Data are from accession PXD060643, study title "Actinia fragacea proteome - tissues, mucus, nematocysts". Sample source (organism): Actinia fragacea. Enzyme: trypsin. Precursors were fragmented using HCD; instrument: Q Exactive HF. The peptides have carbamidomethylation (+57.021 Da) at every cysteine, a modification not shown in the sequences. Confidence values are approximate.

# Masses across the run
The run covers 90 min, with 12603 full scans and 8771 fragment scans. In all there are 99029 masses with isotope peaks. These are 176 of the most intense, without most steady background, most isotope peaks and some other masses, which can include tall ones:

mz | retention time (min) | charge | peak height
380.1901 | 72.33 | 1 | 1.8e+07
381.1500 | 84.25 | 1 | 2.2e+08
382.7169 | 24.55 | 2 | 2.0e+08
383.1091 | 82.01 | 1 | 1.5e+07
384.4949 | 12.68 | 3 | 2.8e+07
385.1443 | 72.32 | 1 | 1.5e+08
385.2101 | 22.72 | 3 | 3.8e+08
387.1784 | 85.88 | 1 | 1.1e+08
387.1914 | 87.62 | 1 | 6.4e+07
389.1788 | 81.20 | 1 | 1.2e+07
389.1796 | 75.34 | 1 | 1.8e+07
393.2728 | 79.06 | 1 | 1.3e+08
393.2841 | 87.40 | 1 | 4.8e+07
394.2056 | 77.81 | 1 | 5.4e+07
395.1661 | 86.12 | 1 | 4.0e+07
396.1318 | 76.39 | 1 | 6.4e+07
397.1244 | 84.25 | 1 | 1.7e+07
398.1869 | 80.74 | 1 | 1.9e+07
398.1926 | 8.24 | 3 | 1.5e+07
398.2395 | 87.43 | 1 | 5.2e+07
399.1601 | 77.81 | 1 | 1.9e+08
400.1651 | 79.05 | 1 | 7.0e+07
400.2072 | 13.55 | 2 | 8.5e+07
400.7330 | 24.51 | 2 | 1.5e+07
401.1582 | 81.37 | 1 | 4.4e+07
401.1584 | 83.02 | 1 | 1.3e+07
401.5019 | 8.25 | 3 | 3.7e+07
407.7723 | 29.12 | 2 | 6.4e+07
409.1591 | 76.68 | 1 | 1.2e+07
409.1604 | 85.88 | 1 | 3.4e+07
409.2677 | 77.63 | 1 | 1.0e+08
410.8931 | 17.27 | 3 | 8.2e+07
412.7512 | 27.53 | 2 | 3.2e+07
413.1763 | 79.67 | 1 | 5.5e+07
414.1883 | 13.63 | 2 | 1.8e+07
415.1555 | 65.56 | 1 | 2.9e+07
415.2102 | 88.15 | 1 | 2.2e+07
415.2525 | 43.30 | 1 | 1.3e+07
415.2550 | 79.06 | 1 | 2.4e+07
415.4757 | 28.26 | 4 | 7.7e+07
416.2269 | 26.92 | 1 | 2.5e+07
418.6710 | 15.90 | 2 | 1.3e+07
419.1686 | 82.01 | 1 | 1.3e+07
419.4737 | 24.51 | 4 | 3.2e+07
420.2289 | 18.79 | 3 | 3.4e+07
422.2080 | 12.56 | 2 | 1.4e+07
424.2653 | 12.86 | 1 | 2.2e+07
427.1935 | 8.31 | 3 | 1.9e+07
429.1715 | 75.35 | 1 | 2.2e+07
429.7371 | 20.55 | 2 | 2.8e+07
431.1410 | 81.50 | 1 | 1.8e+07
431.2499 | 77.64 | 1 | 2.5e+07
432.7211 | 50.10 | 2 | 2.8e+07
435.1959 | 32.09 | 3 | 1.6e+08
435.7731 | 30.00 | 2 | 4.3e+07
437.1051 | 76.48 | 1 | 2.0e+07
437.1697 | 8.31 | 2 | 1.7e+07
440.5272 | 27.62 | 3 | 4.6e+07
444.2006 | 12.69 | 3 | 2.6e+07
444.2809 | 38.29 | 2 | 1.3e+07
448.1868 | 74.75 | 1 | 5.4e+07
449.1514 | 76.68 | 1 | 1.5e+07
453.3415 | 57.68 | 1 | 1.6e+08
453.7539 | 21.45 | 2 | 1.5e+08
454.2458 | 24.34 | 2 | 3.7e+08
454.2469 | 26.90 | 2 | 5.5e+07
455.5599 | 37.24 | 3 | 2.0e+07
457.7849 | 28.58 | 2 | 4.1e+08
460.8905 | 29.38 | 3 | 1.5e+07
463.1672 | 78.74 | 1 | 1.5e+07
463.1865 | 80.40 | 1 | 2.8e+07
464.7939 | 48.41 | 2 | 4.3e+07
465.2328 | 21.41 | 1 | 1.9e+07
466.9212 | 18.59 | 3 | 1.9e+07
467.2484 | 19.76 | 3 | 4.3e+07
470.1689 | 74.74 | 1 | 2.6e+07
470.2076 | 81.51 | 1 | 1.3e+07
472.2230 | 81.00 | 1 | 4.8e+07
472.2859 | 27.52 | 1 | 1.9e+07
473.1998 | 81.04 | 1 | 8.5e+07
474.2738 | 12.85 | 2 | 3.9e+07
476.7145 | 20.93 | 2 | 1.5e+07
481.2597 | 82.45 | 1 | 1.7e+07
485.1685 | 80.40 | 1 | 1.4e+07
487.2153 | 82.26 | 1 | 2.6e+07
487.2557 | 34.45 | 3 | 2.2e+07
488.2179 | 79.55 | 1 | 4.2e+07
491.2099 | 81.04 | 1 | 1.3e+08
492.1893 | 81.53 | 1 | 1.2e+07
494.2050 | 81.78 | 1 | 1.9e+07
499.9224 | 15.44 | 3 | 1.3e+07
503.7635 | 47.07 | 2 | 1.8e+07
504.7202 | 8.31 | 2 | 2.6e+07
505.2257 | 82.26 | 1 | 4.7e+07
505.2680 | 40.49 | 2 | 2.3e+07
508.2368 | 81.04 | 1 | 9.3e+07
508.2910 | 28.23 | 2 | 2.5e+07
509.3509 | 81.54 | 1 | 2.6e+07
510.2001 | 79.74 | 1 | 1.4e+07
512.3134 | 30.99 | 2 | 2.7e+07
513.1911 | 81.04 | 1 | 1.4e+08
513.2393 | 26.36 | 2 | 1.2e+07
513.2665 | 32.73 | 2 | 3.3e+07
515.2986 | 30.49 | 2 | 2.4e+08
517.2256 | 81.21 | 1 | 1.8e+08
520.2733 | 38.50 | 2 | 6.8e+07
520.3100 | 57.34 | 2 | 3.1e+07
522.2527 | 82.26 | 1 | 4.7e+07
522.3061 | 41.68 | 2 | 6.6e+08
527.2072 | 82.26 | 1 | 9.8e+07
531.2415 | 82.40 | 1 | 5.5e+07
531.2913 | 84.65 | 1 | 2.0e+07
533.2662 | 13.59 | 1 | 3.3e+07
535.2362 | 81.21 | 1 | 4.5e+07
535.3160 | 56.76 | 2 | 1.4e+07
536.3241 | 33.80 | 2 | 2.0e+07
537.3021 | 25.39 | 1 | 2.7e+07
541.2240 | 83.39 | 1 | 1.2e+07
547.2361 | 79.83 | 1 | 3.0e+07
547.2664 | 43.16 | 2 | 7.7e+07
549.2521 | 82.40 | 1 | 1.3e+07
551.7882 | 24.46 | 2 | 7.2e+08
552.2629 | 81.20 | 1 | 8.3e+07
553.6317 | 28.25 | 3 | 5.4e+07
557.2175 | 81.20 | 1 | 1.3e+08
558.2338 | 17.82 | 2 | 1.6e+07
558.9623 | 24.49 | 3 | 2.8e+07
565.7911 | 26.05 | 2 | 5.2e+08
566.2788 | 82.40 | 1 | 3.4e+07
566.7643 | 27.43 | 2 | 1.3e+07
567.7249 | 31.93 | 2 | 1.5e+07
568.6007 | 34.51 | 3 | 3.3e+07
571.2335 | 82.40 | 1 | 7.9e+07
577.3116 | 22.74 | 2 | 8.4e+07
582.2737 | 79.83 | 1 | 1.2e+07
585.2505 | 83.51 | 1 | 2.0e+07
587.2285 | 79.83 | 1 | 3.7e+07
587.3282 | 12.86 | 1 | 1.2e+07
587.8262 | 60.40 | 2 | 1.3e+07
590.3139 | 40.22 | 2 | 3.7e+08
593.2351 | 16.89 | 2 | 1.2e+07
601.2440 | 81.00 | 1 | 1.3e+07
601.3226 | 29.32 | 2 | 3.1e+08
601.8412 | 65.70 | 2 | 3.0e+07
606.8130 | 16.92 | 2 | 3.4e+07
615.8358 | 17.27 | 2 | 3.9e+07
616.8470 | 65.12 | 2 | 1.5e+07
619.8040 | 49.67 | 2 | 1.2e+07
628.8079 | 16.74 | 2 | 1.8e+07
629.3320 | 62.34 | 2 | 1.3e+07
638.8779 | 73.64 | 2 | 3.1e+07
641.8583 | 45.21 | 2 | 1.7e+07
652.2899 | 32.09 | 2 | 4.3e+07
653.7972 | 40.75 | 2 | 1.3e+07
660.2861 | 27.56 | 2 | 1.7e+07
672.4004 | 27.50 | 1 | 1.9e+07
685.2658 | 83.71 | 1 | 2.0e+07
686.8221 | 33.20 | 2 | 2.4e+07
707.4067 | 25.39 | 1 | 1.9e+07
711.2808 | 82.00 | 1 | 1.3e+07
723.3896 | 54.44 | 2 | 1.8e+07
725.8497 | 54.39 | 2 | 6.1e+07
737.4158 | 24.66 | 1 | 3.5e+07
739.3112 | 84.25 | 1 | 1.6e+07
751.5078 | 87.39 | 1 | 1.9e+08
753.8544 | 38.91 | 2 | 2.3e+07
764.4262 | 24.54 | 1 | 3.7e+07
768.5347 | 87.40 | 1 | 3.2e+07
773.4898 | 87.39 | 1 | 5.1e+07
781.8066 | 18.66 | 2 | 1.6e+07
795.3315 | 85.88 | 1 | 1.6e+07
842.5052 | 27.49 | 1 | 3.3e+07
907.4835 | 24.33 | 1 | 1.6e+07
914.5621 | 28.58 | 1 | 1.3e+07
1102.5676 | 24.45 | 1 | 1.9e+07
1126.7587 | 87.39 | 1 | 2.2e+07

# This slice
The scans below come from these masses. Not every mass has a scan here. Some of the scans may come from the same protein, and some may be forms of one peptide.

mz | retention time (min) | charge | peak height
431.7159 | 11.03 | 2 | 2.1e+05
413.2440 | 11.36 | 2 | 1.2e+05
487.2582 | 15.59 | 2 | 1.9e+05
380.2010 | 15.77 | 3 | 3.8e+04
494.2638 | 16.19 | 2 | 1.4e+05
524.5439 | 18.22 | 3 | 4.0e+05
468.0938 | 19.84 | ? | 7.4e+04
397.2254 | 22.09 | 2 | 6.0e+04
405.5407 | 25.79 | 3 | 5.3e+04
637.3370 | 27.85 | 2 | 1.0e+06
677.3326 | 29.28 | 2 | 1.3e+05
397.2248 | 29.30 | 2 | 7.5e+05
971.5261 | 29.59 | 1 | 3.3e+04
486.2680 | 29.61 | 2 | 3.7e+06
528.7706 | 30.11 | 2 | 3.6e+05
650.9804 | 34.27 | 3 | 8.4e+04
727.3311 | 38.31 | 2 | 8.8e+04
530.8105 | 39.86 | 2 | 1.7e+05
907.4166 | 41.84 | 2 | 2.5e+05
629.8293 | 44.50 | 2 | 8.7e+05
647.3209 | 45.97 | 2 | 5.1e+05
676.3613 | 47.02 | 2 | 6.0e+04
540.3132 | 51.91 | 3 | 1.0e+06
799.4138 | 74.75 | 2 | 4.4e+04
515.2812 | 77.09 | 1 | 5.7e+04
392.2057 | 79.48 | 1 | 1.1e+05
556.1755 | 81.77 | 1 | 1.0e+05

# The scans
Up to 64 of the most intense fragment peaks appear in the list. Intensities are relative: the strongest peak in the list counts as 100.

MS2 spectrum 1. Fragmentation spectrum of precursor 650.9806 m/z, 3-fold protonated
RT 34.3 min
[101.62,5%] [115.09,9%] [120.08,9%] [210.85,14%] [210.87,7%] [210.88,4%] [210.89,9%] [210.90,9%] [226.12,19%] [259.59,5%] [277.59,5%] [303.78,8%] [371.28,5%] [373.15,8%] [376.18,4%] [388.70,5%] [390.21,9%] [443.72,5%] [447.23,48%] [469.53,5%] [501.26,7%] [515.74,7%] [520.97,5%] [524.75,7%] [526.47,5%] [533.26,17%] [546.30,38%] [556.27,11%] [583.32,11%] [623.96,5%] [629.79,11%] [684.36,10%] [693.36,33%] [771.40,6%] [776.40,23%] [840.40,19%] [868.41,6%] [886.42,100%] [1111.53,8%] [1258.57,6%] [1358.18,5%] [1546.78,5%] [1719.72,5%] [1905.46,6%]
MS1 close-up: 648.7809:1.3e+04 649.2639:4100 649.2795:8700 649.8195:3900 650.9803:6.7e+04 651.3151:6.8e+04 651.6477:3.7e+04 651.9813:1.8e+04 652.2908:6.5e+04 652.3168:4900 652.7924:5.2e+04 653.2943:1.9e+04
Putative IDs:
1. RPSE[Methyl]LSSDPQM[Oxidation]FVGGASR (prob. 15%)
2. R[Methyl]PSELSSDPQM[Oxidation]FVGGASR (prob. 10%)
Protein: Calpain-B-like isoform X1 (LOC116292719, A0A6P8HTG6, Actinia tenebrosa), if the peptide is right
Peak labels, taking the likeliest candidate:
120.08 → imm F
226.12 → int. PQ
373.15 → int. PQM[Oxidation]
390.21 → y4
443.72 → b8²⁺
447.23 → y5
524.75 → y10-NH3²⁺
533.26 → y10²⁺
546.30 → y6
556.27 → b10²⁺
629.79 → b11²⁺
684.36 → b6
693.36 → y7
771.40 → b7
776.40 → y8-CH4SO
840.40 → y8
868.41 → b8-H2O
886.42 → b8
1111.53 → b10
1258.57 → b11

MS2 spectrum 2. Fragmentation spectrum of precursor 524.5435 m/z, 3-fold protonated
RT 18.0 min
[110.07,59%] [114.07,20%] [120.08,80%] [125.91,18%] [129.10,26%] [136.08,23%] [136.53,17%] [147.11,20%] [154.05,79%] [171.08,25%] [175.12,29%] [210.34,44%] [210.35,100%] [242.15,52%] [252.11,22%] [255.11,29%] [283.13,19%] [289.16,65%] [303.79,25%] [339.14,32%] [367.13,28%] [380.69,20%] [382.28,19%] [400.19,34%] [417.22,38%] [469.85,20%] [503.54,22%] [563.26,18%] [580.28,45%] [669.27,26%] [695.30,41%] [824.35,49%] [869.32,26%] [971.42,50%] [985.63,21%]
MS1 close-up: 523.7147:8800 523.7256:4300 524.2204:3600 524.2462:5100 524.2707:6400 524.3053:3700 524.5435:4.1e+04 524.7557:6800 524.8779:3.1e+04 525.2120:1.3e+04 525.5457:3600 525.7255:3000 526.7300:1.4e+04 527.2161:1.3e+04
Putative IDs:
1. SM[Oxidation]DGGHFEDYQGGR (prob. 98%)
Protein: Uncharacterized protein LOC116298543 (LOC116298543, A0A6P8ICS9, Actinia tenebrosa)
Peak labels:
110.07 → imm H
120.08 → imm F
136.08 → imm Y
171.08 → b2-CH4SO
175.12 → y1
252.11 → int. GGH
289.16 → y3
367.13 → int. DGGH
400.19 → y4-NH3
417.22 → y4
563.26 → y5-NH3
580.28 → y5
669.27 → y12²⁺
695.30 → y6
824.35 → y7
971.42 → y8

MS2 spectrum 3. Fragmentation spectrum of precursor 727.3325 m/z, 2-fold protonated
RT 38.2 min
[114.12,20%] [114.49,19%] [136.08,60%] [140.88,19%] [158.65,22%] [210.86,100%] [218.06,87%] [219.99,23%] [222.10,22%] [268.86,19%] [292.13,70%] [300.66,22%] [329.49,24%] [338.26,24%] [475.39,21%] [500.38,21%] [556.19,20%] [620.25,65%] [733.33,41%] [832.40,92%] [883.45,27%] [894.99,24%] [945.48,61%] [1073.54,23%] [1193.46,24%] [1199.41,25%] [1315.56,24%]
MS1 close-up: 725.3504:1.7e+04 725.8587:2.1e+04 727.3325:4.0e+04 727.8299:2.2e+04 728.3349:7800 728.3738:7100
Putative IDs: unidentified

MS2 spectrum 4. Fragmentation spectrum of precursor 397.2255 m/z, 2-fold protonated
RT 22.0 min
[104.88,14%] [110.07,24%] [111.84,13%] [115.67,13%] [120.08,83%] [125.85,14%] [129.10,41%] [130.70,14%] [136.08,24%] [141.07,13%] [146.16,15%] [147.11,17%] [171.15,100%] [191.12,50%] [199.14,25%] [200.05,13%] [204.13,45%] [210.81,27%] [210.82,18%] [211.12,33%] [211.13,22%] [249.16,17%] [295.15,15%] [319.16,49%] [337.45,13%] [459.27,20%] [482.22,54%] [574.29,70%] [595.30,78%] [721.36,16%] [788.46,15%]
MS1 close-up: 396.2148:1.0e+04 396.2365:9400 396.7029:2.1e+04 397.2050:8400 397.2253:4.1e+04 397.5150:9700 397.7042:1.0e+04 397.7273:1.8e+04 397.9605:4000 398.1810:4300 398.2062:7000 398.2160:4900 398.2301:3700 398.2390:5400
Putative IDs:
1. VVLYDGK (prob. 99%)
Protein: Actin-interacting protein 1 (LOC116298675, A0A6P8ICY5, Actinia tenebrosa)
Peak labels:
129.10 → y1-H2O
136.08 → imm Y
147.11 → y1
171.15 → a2
199.14 → b2
204.13 → y2
319.16 → y3
482.22 → y4
595.30 → y5

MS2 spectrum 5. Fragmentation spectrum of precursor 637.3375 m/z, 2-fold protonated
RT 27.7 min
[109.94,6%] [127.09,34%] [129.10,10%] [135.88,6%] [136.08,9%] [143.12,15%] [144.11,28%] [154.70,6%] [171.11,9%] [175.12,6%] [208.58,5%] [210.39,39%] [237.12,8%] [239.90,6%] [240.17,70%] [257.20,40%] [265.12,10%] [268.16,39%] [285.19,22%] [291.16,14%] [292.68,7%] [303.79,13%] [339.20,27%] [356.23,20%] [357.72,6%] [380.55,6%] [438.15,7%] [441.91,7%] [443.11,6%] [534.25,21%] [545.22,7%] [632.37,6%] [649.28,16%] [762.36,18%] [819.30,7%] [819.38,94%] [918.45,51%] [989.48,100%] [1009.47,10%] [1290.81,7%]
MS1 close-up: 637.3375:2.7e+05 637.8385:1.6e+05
Putative IDs: unknown

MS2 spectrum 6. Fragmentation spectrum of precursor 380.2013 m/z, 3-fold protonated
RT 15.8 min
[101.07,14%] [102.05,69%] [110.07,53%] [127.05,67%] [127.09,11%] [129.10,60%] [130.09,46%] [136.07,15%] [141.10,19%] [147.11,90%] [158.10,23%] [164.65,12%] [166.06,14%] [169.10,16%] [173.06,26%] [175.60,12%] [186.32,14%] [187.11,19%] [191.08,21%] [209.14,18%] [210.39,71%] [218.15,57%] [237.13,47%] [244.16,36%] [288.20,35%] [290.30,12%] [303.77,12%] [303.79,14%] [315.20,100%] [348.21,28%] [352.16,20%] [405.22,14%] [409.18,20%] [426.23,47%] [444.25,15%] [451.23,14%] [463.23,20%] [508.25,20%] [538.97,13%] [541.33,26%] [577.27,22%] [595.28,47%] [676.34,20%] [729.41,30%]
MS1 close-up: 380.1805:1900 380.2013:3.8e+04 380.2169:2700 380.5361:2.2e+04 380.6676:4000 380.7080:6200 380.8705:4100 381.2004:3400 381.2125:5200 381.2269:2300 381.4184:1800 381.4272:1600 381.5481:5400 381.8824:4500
Putative IDs:
1. GDVHVSVEPAK with an M+1 precursor (prob. 99%)
Protein: Filamin-A-like (LOC116305872, A0A6P8IWE9, Actinia tenebrosa)
Peak labels:
102.05 → imm E
110.07 → imm H
129.10 → y1-H2O
130.09 → y1-NH3
141.10 → int. PA-CO
147.11 → y1
158.10 → y3²⁺
169.10 → int. PA
173.06 → b2
187.11 → int. VS
209.14 → int. VH-CO
218.15 → y2
237.13 → int. VH
315.20 → y3
352.16 → int. DVH
409.18 → b4
426.23 → y4-H2O
444.25 → y4
451.23 → int. DVHV
508.25 → b5
577.27 → b6-H2O
595.28 → b6
676.34 → b7-H2O
729.41 → y7

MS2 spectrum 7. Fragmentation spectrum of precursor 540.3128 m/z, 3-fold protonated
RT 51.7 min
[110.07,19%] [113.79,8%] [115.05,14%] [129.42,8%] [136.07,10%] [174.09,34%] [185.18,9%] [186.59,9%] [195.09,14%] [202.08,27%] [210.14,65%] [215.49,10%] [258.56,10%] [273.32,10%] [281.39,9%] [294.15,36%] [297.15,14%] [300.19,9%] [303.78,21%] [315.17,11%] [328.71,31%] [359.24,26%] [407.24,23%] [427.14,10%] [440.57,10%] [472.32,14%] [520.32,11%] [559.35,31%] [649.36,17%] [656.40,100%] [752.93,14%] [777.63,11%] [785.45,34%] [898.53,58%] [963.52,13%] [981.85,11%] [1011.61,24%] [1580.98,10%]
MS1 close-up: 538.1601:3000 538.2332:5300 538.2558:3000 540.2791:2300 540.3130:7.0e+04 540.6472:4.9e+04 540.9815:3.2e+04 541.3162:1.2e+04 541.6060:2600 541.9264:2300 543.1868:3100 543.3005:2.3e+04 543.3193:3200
Putative IDs:
1. NSIVGHILEP[Oxidation]AIIAR (prob. 50%)
Protein: Uncharacterized protein LOC116298543 (LOC116298543, A0A6P8ICS9, Actinia tenebrosa), if the peptide is right
Peak labels:
110.07 → imm H
174.09 → a2
195.09 → int. GH
202.08 → b2
294.15 → int. VGH
297.15 → b3-H2O
300.19 → int. SIV
315.17 → b3
328.71 → y6²⁺
359.24 → y3
407.24 → int. IVGH
472.32 → y4
656.40 → y6
785.45 → y7
898.53 → y8
963.52 → b9
1011.61 → y9

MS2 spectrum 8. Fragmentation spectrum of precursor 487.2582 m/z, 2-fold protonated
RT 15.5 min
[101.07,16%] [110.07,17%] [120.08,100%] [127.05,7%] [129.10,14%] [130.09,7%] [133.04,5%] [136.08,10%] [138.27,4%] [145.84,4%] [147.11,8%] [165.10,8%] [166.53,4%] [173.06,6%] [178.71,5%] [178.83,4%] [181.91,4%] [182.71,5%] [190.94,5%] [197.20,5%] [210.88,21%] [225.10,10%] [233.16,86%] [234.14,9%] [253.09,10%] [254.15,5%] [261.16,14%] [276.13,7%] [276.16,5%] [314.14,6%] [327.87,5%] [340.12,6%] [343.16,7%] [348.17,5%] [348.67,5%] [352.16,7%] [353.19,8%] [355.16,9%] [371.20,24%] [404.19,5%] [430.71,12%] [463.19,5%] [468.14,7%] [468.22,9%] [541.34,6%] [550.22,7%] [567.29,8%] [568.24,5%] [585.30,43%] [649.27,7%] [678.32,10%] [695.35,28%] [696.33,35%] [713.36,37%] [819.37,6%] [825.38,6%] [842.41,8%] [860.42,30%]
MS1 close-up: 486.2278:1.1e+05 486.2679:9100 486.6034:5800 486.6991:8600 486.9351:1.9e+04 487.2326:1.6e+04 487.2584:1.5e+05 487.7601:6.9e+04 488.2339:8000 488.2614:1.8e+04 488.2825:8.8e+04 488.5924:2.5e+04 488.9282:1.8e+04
Putative IDs:
1. LFQVDHSK (prob. 99%)
Protein: Mammalian ependymin-related protein 1-like (LOC116299581, A0A6P8I695, Actinia tenebrosa)
Peak labels:
101.07 → imm Q
110.07 → imm H
120.08 → imm F
129.10 → y1-H2O
130.09 → y1-NH3
147.11 → y1
225.10 → int. HS
233.16 → a2
234.14 → y2
253.09 → int. DH
261.16 → b2
276.13 → int. FQ
340.12 → int. DHS
348.17 → y6-H2O²⁺
348.67 → y6-NH3²⁺
352.16 → int. VDH
353.19 → y3-H2O
371.20 → y3
430.71 → y7²⁺
468.22 → y4-H2O
567.29 → y5-H2O
585.30 → y5
695.35 → y6-H2O
696.33 → y6-NH3
713.36 → y6
842.41 → y7-H2O
860.42 → y7

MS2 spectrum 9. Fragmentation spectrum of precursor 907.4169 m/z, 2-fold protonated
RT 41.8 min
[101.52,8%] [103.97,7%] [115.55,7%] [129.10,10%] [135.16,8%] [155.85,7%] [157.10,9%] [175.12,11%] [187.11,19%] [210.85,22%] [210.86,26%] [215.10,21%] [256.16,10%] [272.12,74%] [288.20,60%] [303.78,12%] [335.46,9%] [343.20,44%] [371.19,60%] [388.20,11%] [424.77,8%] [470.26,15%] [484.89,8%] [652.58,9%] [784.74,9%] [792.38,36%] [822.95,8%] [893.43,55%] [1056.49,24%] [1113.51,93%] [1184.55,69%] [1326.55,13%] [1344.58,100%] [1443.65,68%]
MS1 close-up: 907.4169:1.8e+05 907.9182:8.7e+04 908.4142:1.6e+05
Putative IDs:
1. DVGVVCAGYTGSSASDIR (prob. 99%)
Protein: Scavenger receptor cysteine-rich type 1 protein M130-like (LOC116306028, A0A6P8IWY9, Actinia tenebrosa)
Peak labels:
129.10 → int. VG-CO
157.10 → int. VG
175.12 → y1
187.11 → a2
215.10 → b2
256.16 → int. VGV
272.12 → b3
288.20 → y2
343.20 → a4
371.19 → b4
470.26 → b5
792.38 → y8
893.43 → y9
1056.49 → y10
1113.51 → y11
1184.55 → y12
1344.58 → y13
1443.65 → y14

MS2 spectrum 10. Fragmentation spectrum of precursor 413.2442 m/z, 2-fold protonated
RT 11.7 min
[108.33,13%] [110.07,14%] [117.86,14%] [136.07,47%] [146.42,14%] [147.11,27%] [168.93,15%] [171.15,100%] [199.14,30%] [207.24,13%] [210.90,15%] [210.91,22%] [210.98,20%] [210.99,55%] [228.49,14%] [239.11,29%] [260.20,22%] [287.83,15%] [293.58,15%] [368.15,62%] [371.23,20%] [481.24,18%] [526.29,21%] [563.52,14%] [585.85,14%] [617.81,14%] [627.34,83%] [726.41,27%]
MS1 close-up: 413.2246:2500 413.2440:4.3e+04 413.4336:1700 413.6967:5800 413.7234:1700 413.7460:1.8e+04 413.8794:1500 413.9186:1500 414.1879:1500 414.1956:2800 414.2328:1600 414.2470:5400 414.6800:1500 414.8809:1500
Putative IDs:
1. VVTHELK (prob. 98%)
Protein: a variant or close relative of Uncharacterized protein LOC116298543 (LOC116298543, A0A6P8ICS9, Actinia tenebrosa)
Peak labels:
110.07 → imm H
147.11 → y1
171.15 → a2
199.14 → b2
239.11 → int. TH
260.20 → y2
368.15 → int. THE
371.23 → y3-H2O
481.24 → int. THEL
526.29 → y4
627.34 → y5
726.41 → y6

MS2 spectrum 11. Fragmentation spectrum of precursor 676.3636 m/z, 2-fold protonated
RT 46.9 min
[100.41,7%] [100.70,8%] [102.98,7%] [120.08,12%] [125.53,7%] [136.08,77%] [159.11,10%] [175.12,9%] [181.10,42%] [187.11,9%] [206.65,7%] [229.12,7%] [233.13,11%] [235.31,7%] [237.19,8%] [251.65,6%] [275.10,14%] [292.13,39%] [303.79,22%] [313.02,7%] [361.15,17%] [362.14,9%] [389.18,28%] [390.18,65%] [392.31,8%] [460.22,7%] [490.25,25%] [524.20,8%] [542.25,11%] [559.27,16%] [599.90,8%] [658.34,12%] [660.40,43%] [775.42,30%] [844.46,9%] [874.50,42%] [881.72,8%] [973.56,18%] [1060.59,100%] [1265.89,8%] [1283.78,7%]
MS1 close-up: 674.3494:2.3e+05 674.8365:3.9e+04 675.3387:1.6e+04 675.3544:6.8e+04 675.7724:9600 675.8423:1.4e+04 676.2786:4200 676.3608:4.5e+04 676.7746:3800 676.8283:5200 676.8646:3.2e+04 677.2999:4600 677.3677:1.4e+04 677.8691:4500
Putative IDs:
1. YQSVVN[Deamidated]GLTITR (prob. 99%)
Protein: a variant or close relative of Oncoprotein-induced transcript 3 protein-like isoform X1 (LOC116294983, A0A6P8I0Z5, Actinia tenebrosa)
Peak labels:
136.08 → imm Y
159.11 → int. SV-CO
175.12 → y1
187.11 → int. SV
275.10 → b2-NH3
292.13 → b2
361.15 → b3-H2O
362.14 → b3-NH3
460.22 → b4-H2O
559.27 → b5-H2O
660.40 → y6
775.42 → y7
874.50 → y8
973.56 → y9
1060.59 → y10

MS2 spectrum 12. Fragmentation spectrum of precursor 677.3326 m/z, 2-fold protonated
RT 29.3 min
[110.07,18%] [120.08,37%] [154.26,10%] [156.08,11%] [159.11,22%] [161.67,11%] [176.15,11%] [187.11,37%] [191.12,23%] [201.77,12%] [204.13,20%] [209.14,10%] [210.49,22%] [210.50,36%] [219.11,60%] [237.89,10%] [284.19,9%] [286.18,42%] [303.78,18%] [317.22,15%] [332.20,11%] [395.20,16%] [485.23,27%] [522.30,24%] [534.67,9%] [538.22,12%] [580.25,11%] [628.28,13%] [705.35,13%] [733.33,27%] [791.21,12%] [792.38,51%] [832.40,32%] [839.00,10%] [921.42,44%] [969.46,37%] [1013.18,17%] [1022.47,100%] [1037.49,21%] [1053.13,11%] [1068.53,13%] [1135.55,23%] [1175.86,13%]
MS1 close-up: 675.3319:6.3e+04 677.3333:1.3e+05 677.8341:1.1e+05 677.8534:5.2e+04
Putative IDs:
1. FAITESSATTGP[Oxidation]R (prob. 35%)
Protein: Protocadherin-like protein (LOC116305383, A0A6P8IZC5, Actinia tenebrosa), if the peptide is right
Peak labels:
120.08 → imm F
191.12 → a2
219.11 → b2
286.18 → int. AIT
332.20 → b3
705.35 → y7
792.38 → y8
921.42 → y9
1022.47 → y10
1135.55 → y11

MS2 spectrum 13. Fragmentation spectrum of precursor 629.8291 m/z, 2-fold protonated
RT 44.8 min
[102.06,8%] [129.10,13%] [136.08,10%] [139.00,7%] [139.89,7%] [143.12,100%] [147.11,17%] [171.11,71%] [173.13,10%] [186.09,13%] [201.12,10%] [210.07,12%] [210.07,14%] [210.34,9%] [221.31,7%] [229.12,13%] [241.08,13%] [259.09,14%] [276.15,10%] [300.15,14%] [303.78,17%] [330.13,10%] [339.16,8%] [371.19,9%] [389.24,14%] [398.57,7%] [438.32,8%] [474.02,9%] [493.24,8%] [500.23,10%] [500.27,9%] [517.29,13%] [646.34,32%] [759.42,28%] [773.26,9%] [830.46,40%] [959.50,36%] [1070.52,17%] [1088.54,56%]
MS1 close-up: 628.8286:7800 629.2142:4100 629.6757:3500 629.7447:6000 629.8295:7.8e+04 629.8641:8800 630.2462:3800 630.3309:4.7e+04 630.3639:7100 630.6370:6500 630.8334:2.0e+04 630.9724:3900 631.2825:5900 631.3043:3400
Putative IDs:
1. AVQ[Deamidated]EALEQLEK (prob. 99%)
Protein: Uncharacterized protein LOC116300735 (LOC116300735, A0A6P8IFK0, Actinia tenebrosa)
Peak labels:
102.06 → imm E
129.10 → y1-H2O
143.12 → a2
147.11 → y1
171.11 → b2
201.12 → int. VQ[Deamidated]-CO
229.12 → int. VQ[Deamidated]
241.08 → int. Q[Deamidated]E-H2O
259.09 → int. Q[Deamidated]E
276.15 → y2
300.15 → b3
330.13 → int. Q[Deamidated]EA
371.19 → int. LEQ
389.24 → y3
500.23 → b5
500.27 → y4-NH3
517.29 → y4
646.34 → y5
759.42 → y6
830.46 → y7
959.50 → y8
1070.52 → y9-H2O
1088.54 → y9

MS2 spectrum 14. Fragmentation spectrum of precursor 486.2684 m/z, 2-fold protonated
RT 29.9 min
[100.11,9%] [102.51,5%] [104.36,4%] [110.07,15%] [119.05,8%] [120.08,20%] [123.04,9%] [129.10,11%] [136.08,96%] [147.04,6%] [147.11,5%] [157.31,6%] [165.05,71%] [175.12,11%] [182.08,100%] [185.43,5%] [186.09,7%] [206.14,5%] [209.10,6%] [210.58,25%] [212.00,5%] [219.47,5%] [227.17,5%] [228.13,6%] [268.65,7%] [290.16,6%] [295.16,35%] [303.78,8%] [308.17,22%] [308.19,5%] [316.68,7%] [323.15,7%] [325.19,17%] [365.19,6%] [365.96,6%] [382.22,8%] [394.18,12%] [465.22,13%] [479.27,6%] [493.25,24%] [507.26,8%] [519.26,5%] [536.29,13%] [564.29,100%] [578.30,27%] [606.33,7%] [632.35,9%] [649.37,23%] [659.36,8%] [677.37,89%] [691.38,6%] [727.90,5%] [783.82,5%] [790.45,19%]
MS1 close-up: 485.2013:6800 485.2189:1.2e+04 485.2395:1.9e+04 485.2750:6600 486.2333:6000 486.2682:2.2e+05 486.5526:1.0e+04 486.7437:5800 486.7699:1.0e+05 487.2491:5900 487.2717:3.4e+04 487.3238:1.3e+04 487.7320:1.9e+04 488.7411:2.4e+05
Putative IDs:
1. HANLIQLY (prob. 85%)
2. HANLQILY (prob. 5%)
Protein: Tyrosine-protein kinase (LOC116293579, A0A6P8HPA2, Actinia tenebrosa)
Peak labels, taking the likeliest candidate:
110.07 → imm H
136.08 → imm Y
182.08 → y1
209.10 → b2
295.16 → y2
323.15 → b3
649.37 → a6
659.36 → b6-H2O
677.37 → b6
790.45 → b7

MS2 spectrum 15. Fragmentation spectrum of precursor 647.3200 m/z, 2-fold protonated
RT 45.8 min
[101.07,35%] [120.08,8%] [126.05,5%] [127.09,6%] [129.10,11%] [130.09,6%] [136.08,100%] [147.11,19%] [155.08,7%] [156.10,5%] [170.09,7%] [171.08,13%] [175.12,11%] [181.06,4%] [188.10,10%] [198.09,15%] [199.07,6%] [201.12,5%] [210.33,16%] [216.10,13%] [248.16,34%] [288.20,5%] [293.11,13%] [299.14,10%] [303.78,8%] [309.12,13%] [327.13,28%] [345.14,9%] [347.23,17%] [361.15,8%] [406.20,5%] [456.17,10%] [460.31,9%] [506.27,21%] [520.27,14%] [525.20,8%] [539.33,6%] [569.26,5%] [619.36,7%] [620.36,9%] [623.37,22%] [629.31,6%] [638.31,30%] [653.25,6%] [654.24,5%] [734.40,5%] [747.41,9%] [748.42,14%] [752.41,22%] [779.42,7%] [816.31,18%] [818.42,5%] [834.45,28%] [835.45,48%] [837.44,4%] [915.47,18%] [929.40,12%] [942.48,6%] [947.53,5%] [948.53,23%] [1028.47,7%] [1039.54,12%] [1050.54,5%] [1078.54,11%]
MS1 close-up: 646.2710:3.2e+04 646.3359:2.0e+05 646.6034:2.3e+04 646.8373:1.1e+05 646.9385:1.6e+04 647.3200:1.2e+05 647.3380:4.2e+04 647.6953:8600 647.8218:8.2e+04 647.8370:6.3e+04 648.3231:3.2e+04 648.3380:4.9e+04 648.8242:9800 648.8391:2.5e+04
Putative IDs:
1. QSYYEYLVTK (prob. 99%)
Protein: Ectonucleoside triphosphate diphosphohydrolase 1-like (LOC116307079, A0A6P8IZV8, Actinia tenebrosa)
Peak labels:
101.07 → a1
129.10 → y1-H2O
130.09 → y1-NH3
136.08 → imm Y
147.11 → y1
188.10 → a2
198.09 → b2-H2O
199.07 → b2-NH3
201.12 → int. VT
216.10 → b2
248.16 → y2
293.11 → int. YE
347.23 → y3
361.15 → b3-H2O
406.20 → int. EYL
456.17 → int. YYE
460.31 → y4
525.20 → b4-NH3
569.26 → int. YEYL
623.37 → y5
638.31 → p-H2O²⁺
653.25 → b5-H2O
654.24 → b5-NH3
734.40 → y6-H2O
752.41 → y6
816.31 → b6-H2O
915.47 → y7
929.40 → b7-H2O
1028.47 → b8-H2O
1078.54 → y8

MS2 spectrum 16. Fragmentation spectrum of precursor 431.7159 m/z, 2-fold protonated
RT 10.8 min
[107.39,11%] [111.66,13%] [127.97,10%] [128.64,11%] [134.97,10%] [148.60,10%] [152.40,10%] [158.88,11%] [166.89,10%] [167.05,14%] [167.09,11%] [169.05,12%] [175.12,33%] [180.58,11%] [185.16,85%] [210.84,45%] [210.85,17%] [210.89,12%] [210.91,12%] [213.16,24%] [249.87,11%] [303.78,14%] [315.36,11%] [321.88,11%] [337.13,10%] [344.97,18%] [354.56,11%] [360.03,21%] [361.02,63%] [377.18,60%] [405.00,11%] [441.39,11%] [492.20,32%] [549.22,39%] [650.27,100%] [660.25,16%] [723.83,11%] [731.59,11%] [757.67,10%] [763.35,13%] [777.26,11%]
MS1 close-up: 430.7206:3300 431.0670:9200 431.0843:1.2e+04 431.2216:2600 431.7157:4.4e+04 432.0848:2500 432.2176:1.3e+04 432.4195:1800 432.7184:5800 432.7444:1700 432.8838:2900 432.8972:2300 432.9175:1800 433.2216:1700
Putative IDs:
1. VLTGN[Deamidated]SDR (prob. 99%)
Protein: Uncharacterized protein LOC116298543 (LOC116298543, A0A6P8ICS9, Actinia tenebrosa)
Peak labels:
175.12 → y1
185.16 → a2
213.16 → b2
377.18 → y3
492.20 → y4
549.22 → y5
650.27 → y6
763.35 → y7

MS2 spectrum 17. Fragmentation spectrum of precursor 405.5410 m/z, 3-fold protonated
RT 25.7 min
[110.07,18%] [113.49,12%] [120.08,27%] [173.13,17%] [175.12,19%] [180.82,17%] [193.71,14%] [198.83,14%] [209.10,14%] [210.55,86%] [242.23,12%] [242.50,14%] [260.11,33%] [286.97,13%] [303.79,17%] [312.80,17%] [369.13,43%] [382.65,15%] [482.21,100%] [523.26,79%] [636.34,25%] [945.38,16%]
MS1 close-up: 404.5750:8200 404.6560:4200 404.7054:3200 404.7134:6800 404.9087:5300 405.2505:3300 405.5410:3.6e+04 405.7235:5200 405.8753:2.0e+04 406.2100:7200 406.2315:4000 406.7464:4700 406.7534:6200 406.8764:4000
Putative IDs:
1. HACLPIGQYR (prob. 95%)
Protein: Papilin-like (LOC116304790, A0A6P8IU41, Actinia tenebrosa)
Peak labels:
110.07 → imm H
175.12 → y1
209.10 → b2
369.13 → b3
482.21 → b4
523.26 → y4
636.34 → y5

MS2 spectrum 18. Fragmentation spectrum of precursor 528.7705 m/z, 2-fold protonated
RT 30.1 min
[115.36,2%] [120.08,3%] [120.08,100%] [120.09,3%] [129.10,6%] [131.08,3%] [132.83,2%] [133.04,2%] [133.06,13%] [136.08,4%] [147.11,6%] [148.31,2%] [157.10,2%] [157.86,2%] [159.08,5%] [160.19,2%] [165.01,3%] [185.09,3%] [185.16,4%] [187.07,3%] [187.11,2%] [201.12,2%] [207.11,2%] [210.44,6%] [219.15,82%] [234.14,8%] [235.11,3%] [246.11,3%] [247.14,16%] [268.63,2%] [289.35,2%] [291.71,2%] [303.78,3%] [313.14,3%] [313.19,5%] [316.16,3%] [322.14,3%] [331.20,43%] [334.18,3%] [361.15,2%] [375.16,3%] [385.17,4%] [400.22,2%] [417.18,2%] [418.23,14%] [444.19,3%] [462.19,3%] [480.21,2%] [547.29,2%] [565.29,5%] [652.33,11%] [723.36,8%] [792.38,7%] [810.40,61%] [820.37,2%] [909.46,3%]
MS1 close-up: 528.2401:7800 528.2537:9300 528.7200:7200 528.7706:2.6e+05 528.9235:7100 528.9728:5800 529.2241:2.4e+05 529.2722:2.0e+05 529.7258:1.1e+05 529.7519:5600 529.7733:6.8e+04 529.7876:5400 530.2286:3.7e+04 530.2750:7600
Putative IDs:
1. FVSASFSPSK (prob. 99%)
Protein: a variant or close relative of Oncoprotein-induced transcript 3 protein-like isoform X1 (LOC116294983, A0A6P8I0Z5, Actinia tenebrosa)
Peak labels:
120.08 → imm F
129.10 → y1-H2O
131.08 → int. SA-CO
147.11 → y1
157.10 → int. SP-CO
159.08 → int. SA
185.09 → int. SP
187.11 → int. VS
207.11 → int. SF-CO
219.15 → a2
234.14 → y2
235.11 → int. SF
246.11 → int. SAS
247.14 → b2
313.19 → y3-H2O
316.16 → b3-H2O
322.14 → int. SFS
331.20 → y3
334.18 → b3
400.22 → y4-H2O
418.23 → y4
547.29 → y5-H2O
565.29 → y5
652.33 → y6
723.36 → y7
792.38 → y8-H2O
810.40 → y8
909.46 → y9

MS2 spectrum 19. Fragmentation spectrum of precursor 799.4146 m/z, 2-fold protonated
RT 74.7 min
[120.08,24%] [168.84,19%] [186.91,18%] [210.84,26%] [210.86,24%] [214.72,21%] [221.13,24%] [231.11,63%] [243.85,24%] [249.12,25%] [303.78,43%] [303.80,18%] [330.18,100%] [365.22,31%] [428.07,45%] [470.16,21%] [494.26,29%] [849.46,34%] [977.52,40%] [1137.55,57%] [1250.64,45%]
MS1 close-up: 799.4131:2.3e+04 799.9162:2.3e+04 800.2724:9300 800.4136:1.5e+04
Putative IDs: no confident match

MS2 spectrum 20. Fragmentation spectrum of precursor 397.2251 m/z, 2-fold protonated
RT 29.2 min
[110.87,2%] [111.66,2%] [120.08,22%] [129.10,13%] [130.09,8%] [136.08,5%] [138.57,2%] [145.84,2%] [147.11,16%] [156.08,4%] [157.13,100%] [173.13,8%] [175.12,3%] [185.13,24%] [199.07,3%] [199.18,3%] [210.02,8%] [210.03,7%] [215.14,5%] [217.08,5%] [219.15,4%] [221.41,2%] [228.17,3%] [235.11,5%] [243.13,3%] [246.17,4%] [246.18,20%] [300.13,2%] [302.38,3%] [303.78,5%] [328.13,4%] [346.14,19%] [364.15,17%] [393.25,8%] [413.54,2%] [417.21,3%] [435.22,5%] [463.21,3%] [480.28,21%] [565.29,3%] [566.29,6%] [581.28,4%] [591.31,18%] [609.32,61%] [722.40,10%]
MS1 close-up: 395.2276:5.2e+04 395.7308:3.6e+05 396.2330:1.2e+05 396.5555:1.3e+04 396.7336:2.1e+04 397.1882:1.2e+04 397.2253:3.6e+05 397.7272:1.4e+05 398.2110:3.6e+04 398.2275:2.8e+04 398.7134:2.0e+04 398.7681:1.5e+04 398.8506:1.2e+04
Putative IDs:
1. ALESFVK (prob. 95%)
Protein: Uncharacterized protein LOC116300735 (LOC116300735, A0A6P8IFK0, Actinia tenebrosa)
Peak labels:
120.08 → imm F
129.10 → y1-H2O
130.09 → y1-NH3
147.11 → y1
157.13 → a2
185.13 → b2
199.07 → int. ES-H2O
215.14 → int. LE-CO
217.08 → int. ES
228.17 → y2-H2O
235.11 → int. SF
243.13 → int. LE
246.18 → y2
346.14 → int. ESF-H2O
364.15 → int. ESF
393.25 → y3
463.21 → int. ESFV
480.28 → y4
591.31 → y5-H2O
609.32 → y5
722.40 → y6

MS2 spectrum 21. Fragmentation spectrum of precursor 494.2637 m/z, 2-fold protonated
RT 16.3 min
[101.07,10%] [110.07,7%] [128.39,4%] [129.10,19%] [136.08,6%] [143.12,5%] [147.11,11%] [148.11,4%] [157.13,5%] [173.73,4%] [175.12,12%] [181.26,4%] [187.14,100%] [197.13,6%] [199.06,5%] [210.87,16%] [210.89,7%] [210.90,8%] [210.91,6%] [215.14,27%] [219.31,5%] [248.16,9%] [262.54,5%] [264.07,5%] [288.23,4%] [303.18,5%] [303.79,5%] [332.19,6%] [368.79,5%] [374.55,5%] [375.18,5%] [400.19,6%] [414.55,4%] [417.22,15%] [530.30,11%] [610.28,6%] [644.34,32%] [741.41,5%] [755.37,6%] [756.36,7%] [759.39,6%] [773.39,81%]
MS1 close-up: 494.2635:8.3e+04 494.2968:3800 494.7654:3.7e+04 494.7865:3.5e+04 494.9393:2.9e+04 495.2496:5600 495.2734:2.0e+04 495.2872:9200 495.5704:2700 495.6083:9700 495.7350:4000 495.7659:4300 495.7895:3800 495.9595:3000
Putative IDs:
1. TLENINQR (prob. 99%)
Protein: Tetraspanin (LOC116293847, A0A6P8HND0, Actinia tenebrosa)
Peak labels:
101.07 → imm Q
175.12 → y1
187.14 → a2
197.13 → b2-H2O
215.14 → b2
303.18 → y2
400.19 → y3-NH3
417.22 → y3
530.30 → y4
644.34 → y5
755.37 → y6-H2O
756.36 → y6-NH3
773.39 → y6

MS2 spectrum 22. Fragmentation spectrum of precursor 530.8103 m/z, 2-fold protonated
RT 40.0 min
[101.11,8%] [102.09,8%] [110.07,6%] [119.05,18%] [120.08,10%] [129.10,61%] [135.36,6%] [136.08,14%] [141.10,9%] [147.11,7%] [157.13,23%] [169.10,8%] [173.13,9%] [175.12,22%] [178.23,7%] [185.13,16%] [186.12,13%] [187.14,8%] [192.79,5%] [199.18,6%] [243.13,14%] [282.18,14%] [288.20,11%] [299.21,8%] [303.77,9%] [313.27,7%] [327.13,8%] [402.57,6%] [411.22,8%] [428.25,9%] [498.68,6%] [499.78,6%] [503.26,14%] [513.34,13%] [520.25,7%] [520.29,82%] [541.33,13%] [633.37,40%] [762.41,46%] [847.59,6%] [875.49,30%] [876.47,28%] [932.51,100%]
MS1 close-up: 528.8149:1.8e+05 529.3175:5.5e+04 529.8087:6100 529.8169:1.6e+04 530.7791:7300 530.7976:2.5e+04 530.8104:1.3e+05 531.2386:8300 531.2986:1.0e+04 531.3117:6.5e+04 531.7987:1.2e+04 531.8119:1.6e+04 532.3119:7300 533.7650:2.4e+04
Putative IDs:
1. KGLEIPTFR (prob. 99%)
Protein: Uncharacterized protein LOC116300735 (LOC116300735, A0A6P8IFK0, Actinia tenebrosa)
Peak labels:
101.11 → a1
120.08 → imm F
169.10 → b2-NH3
175.12 → y1
186.12 → b2
243.13 → int. LE
282.18 → b3-NH3
299.21 → b3
411.22 → b4-NH3
428.25 → b4
503.26 → y4-NH3
513.34 → a5
520.29 → y4
541.33 → b5
633.37 → y5
762.41 → y6
875.49 → y7
932.51 → y8

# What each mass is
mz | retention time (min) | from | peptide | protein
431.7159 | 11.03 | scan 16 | VLTGN[Deamidated]SDR | Uncharacterized protein LOC116298543 (A0A6P8ICS9)
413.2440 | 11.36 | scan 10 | VVTHELK | a variant or close relative of Uncharacterized protein LOC116298543 (A0A6P8ICS9)
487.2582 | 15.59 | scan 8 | LFQVDHSK | Mammalian ependymin-related protein 1-like (A0A6P8I695)
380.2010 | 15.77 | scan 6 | GDVHVSVEPAK with an M+1 precursor | Filamin-A-like (A0A6P8IWE9)
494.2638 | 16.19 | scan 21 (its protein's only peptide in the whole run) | TLENINQR | Tetraspanin (A0A6P8HND0) (rests on one peptide)
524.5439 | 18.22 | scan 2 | SM[Oxidation]DGGHFEDYQGGR | Uncharacterized protein LOC116298543 (A0A6P8ICS9)
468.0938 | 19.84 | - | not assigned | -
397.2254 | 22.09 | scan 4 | VVLYDGK | Actin-interacting protein 1 (A0A6P8ICY5)
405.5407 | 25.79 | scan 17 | HACLPIGQYR | Papilin-like (A0A6P8IU41)
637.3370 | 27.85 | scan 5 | not assigned | -
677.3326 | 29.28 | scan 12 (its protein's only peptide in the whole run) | FAITESSATTGP[Oxidation]R (only a guess) | Protocadherin-like protein (A0A6P8IZC5), if the peptide is right (rests on one peptide)
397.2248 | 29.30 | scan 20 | ALESFVK | Uncharacterized protein LOC116300735 (A0A6P8IFK0)
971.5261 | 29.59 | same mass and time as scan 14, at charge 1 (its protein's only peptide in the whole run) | HANLIQLY | Tyrosine-protein kinase (A0A6P8HPA2) (rests on one peptide)
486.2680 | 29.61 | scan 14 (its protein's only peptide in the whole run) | HANLIQLY | Tyrosine-protein kinase (A0A6P8HPA2) (rests on one peptide)
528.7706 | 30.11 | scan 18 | FVSASFSPSK | a variant or close relative of Oncoprotein-induced transcript 3 protein-like isoform X1 (A0A6P8I0Z5)
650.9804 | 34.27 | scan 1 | RPSE[Methyl]LSSDPQM[Oxidation]FVGGASR (only a guess) | Calpain-B-like isoform X1 (A0A6P8HTG6), if the peptide is right
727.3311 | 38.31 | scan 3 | not assigned | -
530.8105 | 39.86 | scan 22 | KGLEIPTFR | Uncharacterized protein LOC116300735 (A0A6P8IFK0)
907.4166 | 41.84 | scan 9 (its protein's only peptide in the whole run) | DVGVVCAGYTGSSASDIR | Scavenger receptor cysteine-rich type 1 protein M130-like (A0A6P8IWY9) (rests on one peptide)
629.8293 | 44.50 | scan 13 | AVQ[Deamidated]EALEQLEK | Uncharacterized protein LOC116300735 (A0A6P8IFK0)
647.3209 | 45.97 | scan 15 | QSYYEYLVTK | Ectonucleoside triphosphate diphosphohydrolase 1-like (A0A6P8IZV8)
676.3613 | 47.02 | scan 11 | YQSVVN[Deamidated]GLTITR | a variant or close relative of Oncoprotein-induced transcript 3 protein-like isoform X1 (A0A6P8I0Z5)
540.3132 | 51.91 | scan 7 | NSIVGHILEP[Oxidation]AIIAR (uncertain) | Uncharacterized protein LOC116298543 (A0A6P8ICS9), if the peptide is right
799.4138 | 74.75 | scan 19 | not assigned | -
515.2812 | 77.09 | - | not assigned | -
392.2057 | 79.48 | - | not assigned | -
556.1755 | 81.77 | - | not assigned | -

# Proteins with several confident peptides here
- Scans 2, 10 and 16: 3 peptides of Uncharacterized protein LOC116298543 (LOC116298543, A0A6P8ICS9, Actinia tenebrosa) or of its close relatives. Scan 7 may belong here too.
- Scans 11 and 18: 2 peptides of Oncoprotein-induced transcript 3 protein-like isoform X1 (LOC116294983, A0A6P8I0Z5, Actinia tenebrosa) or of its close relatives.
- Scans 13, 20 and 22: 3 peptides of Uncharacterized protein LOC116300735 (LOC116300735, A0A6P8IFK0, Actinia tenebrosa). These scans cover residues 14-24, 86-94 and 182-188 of its 284 residues.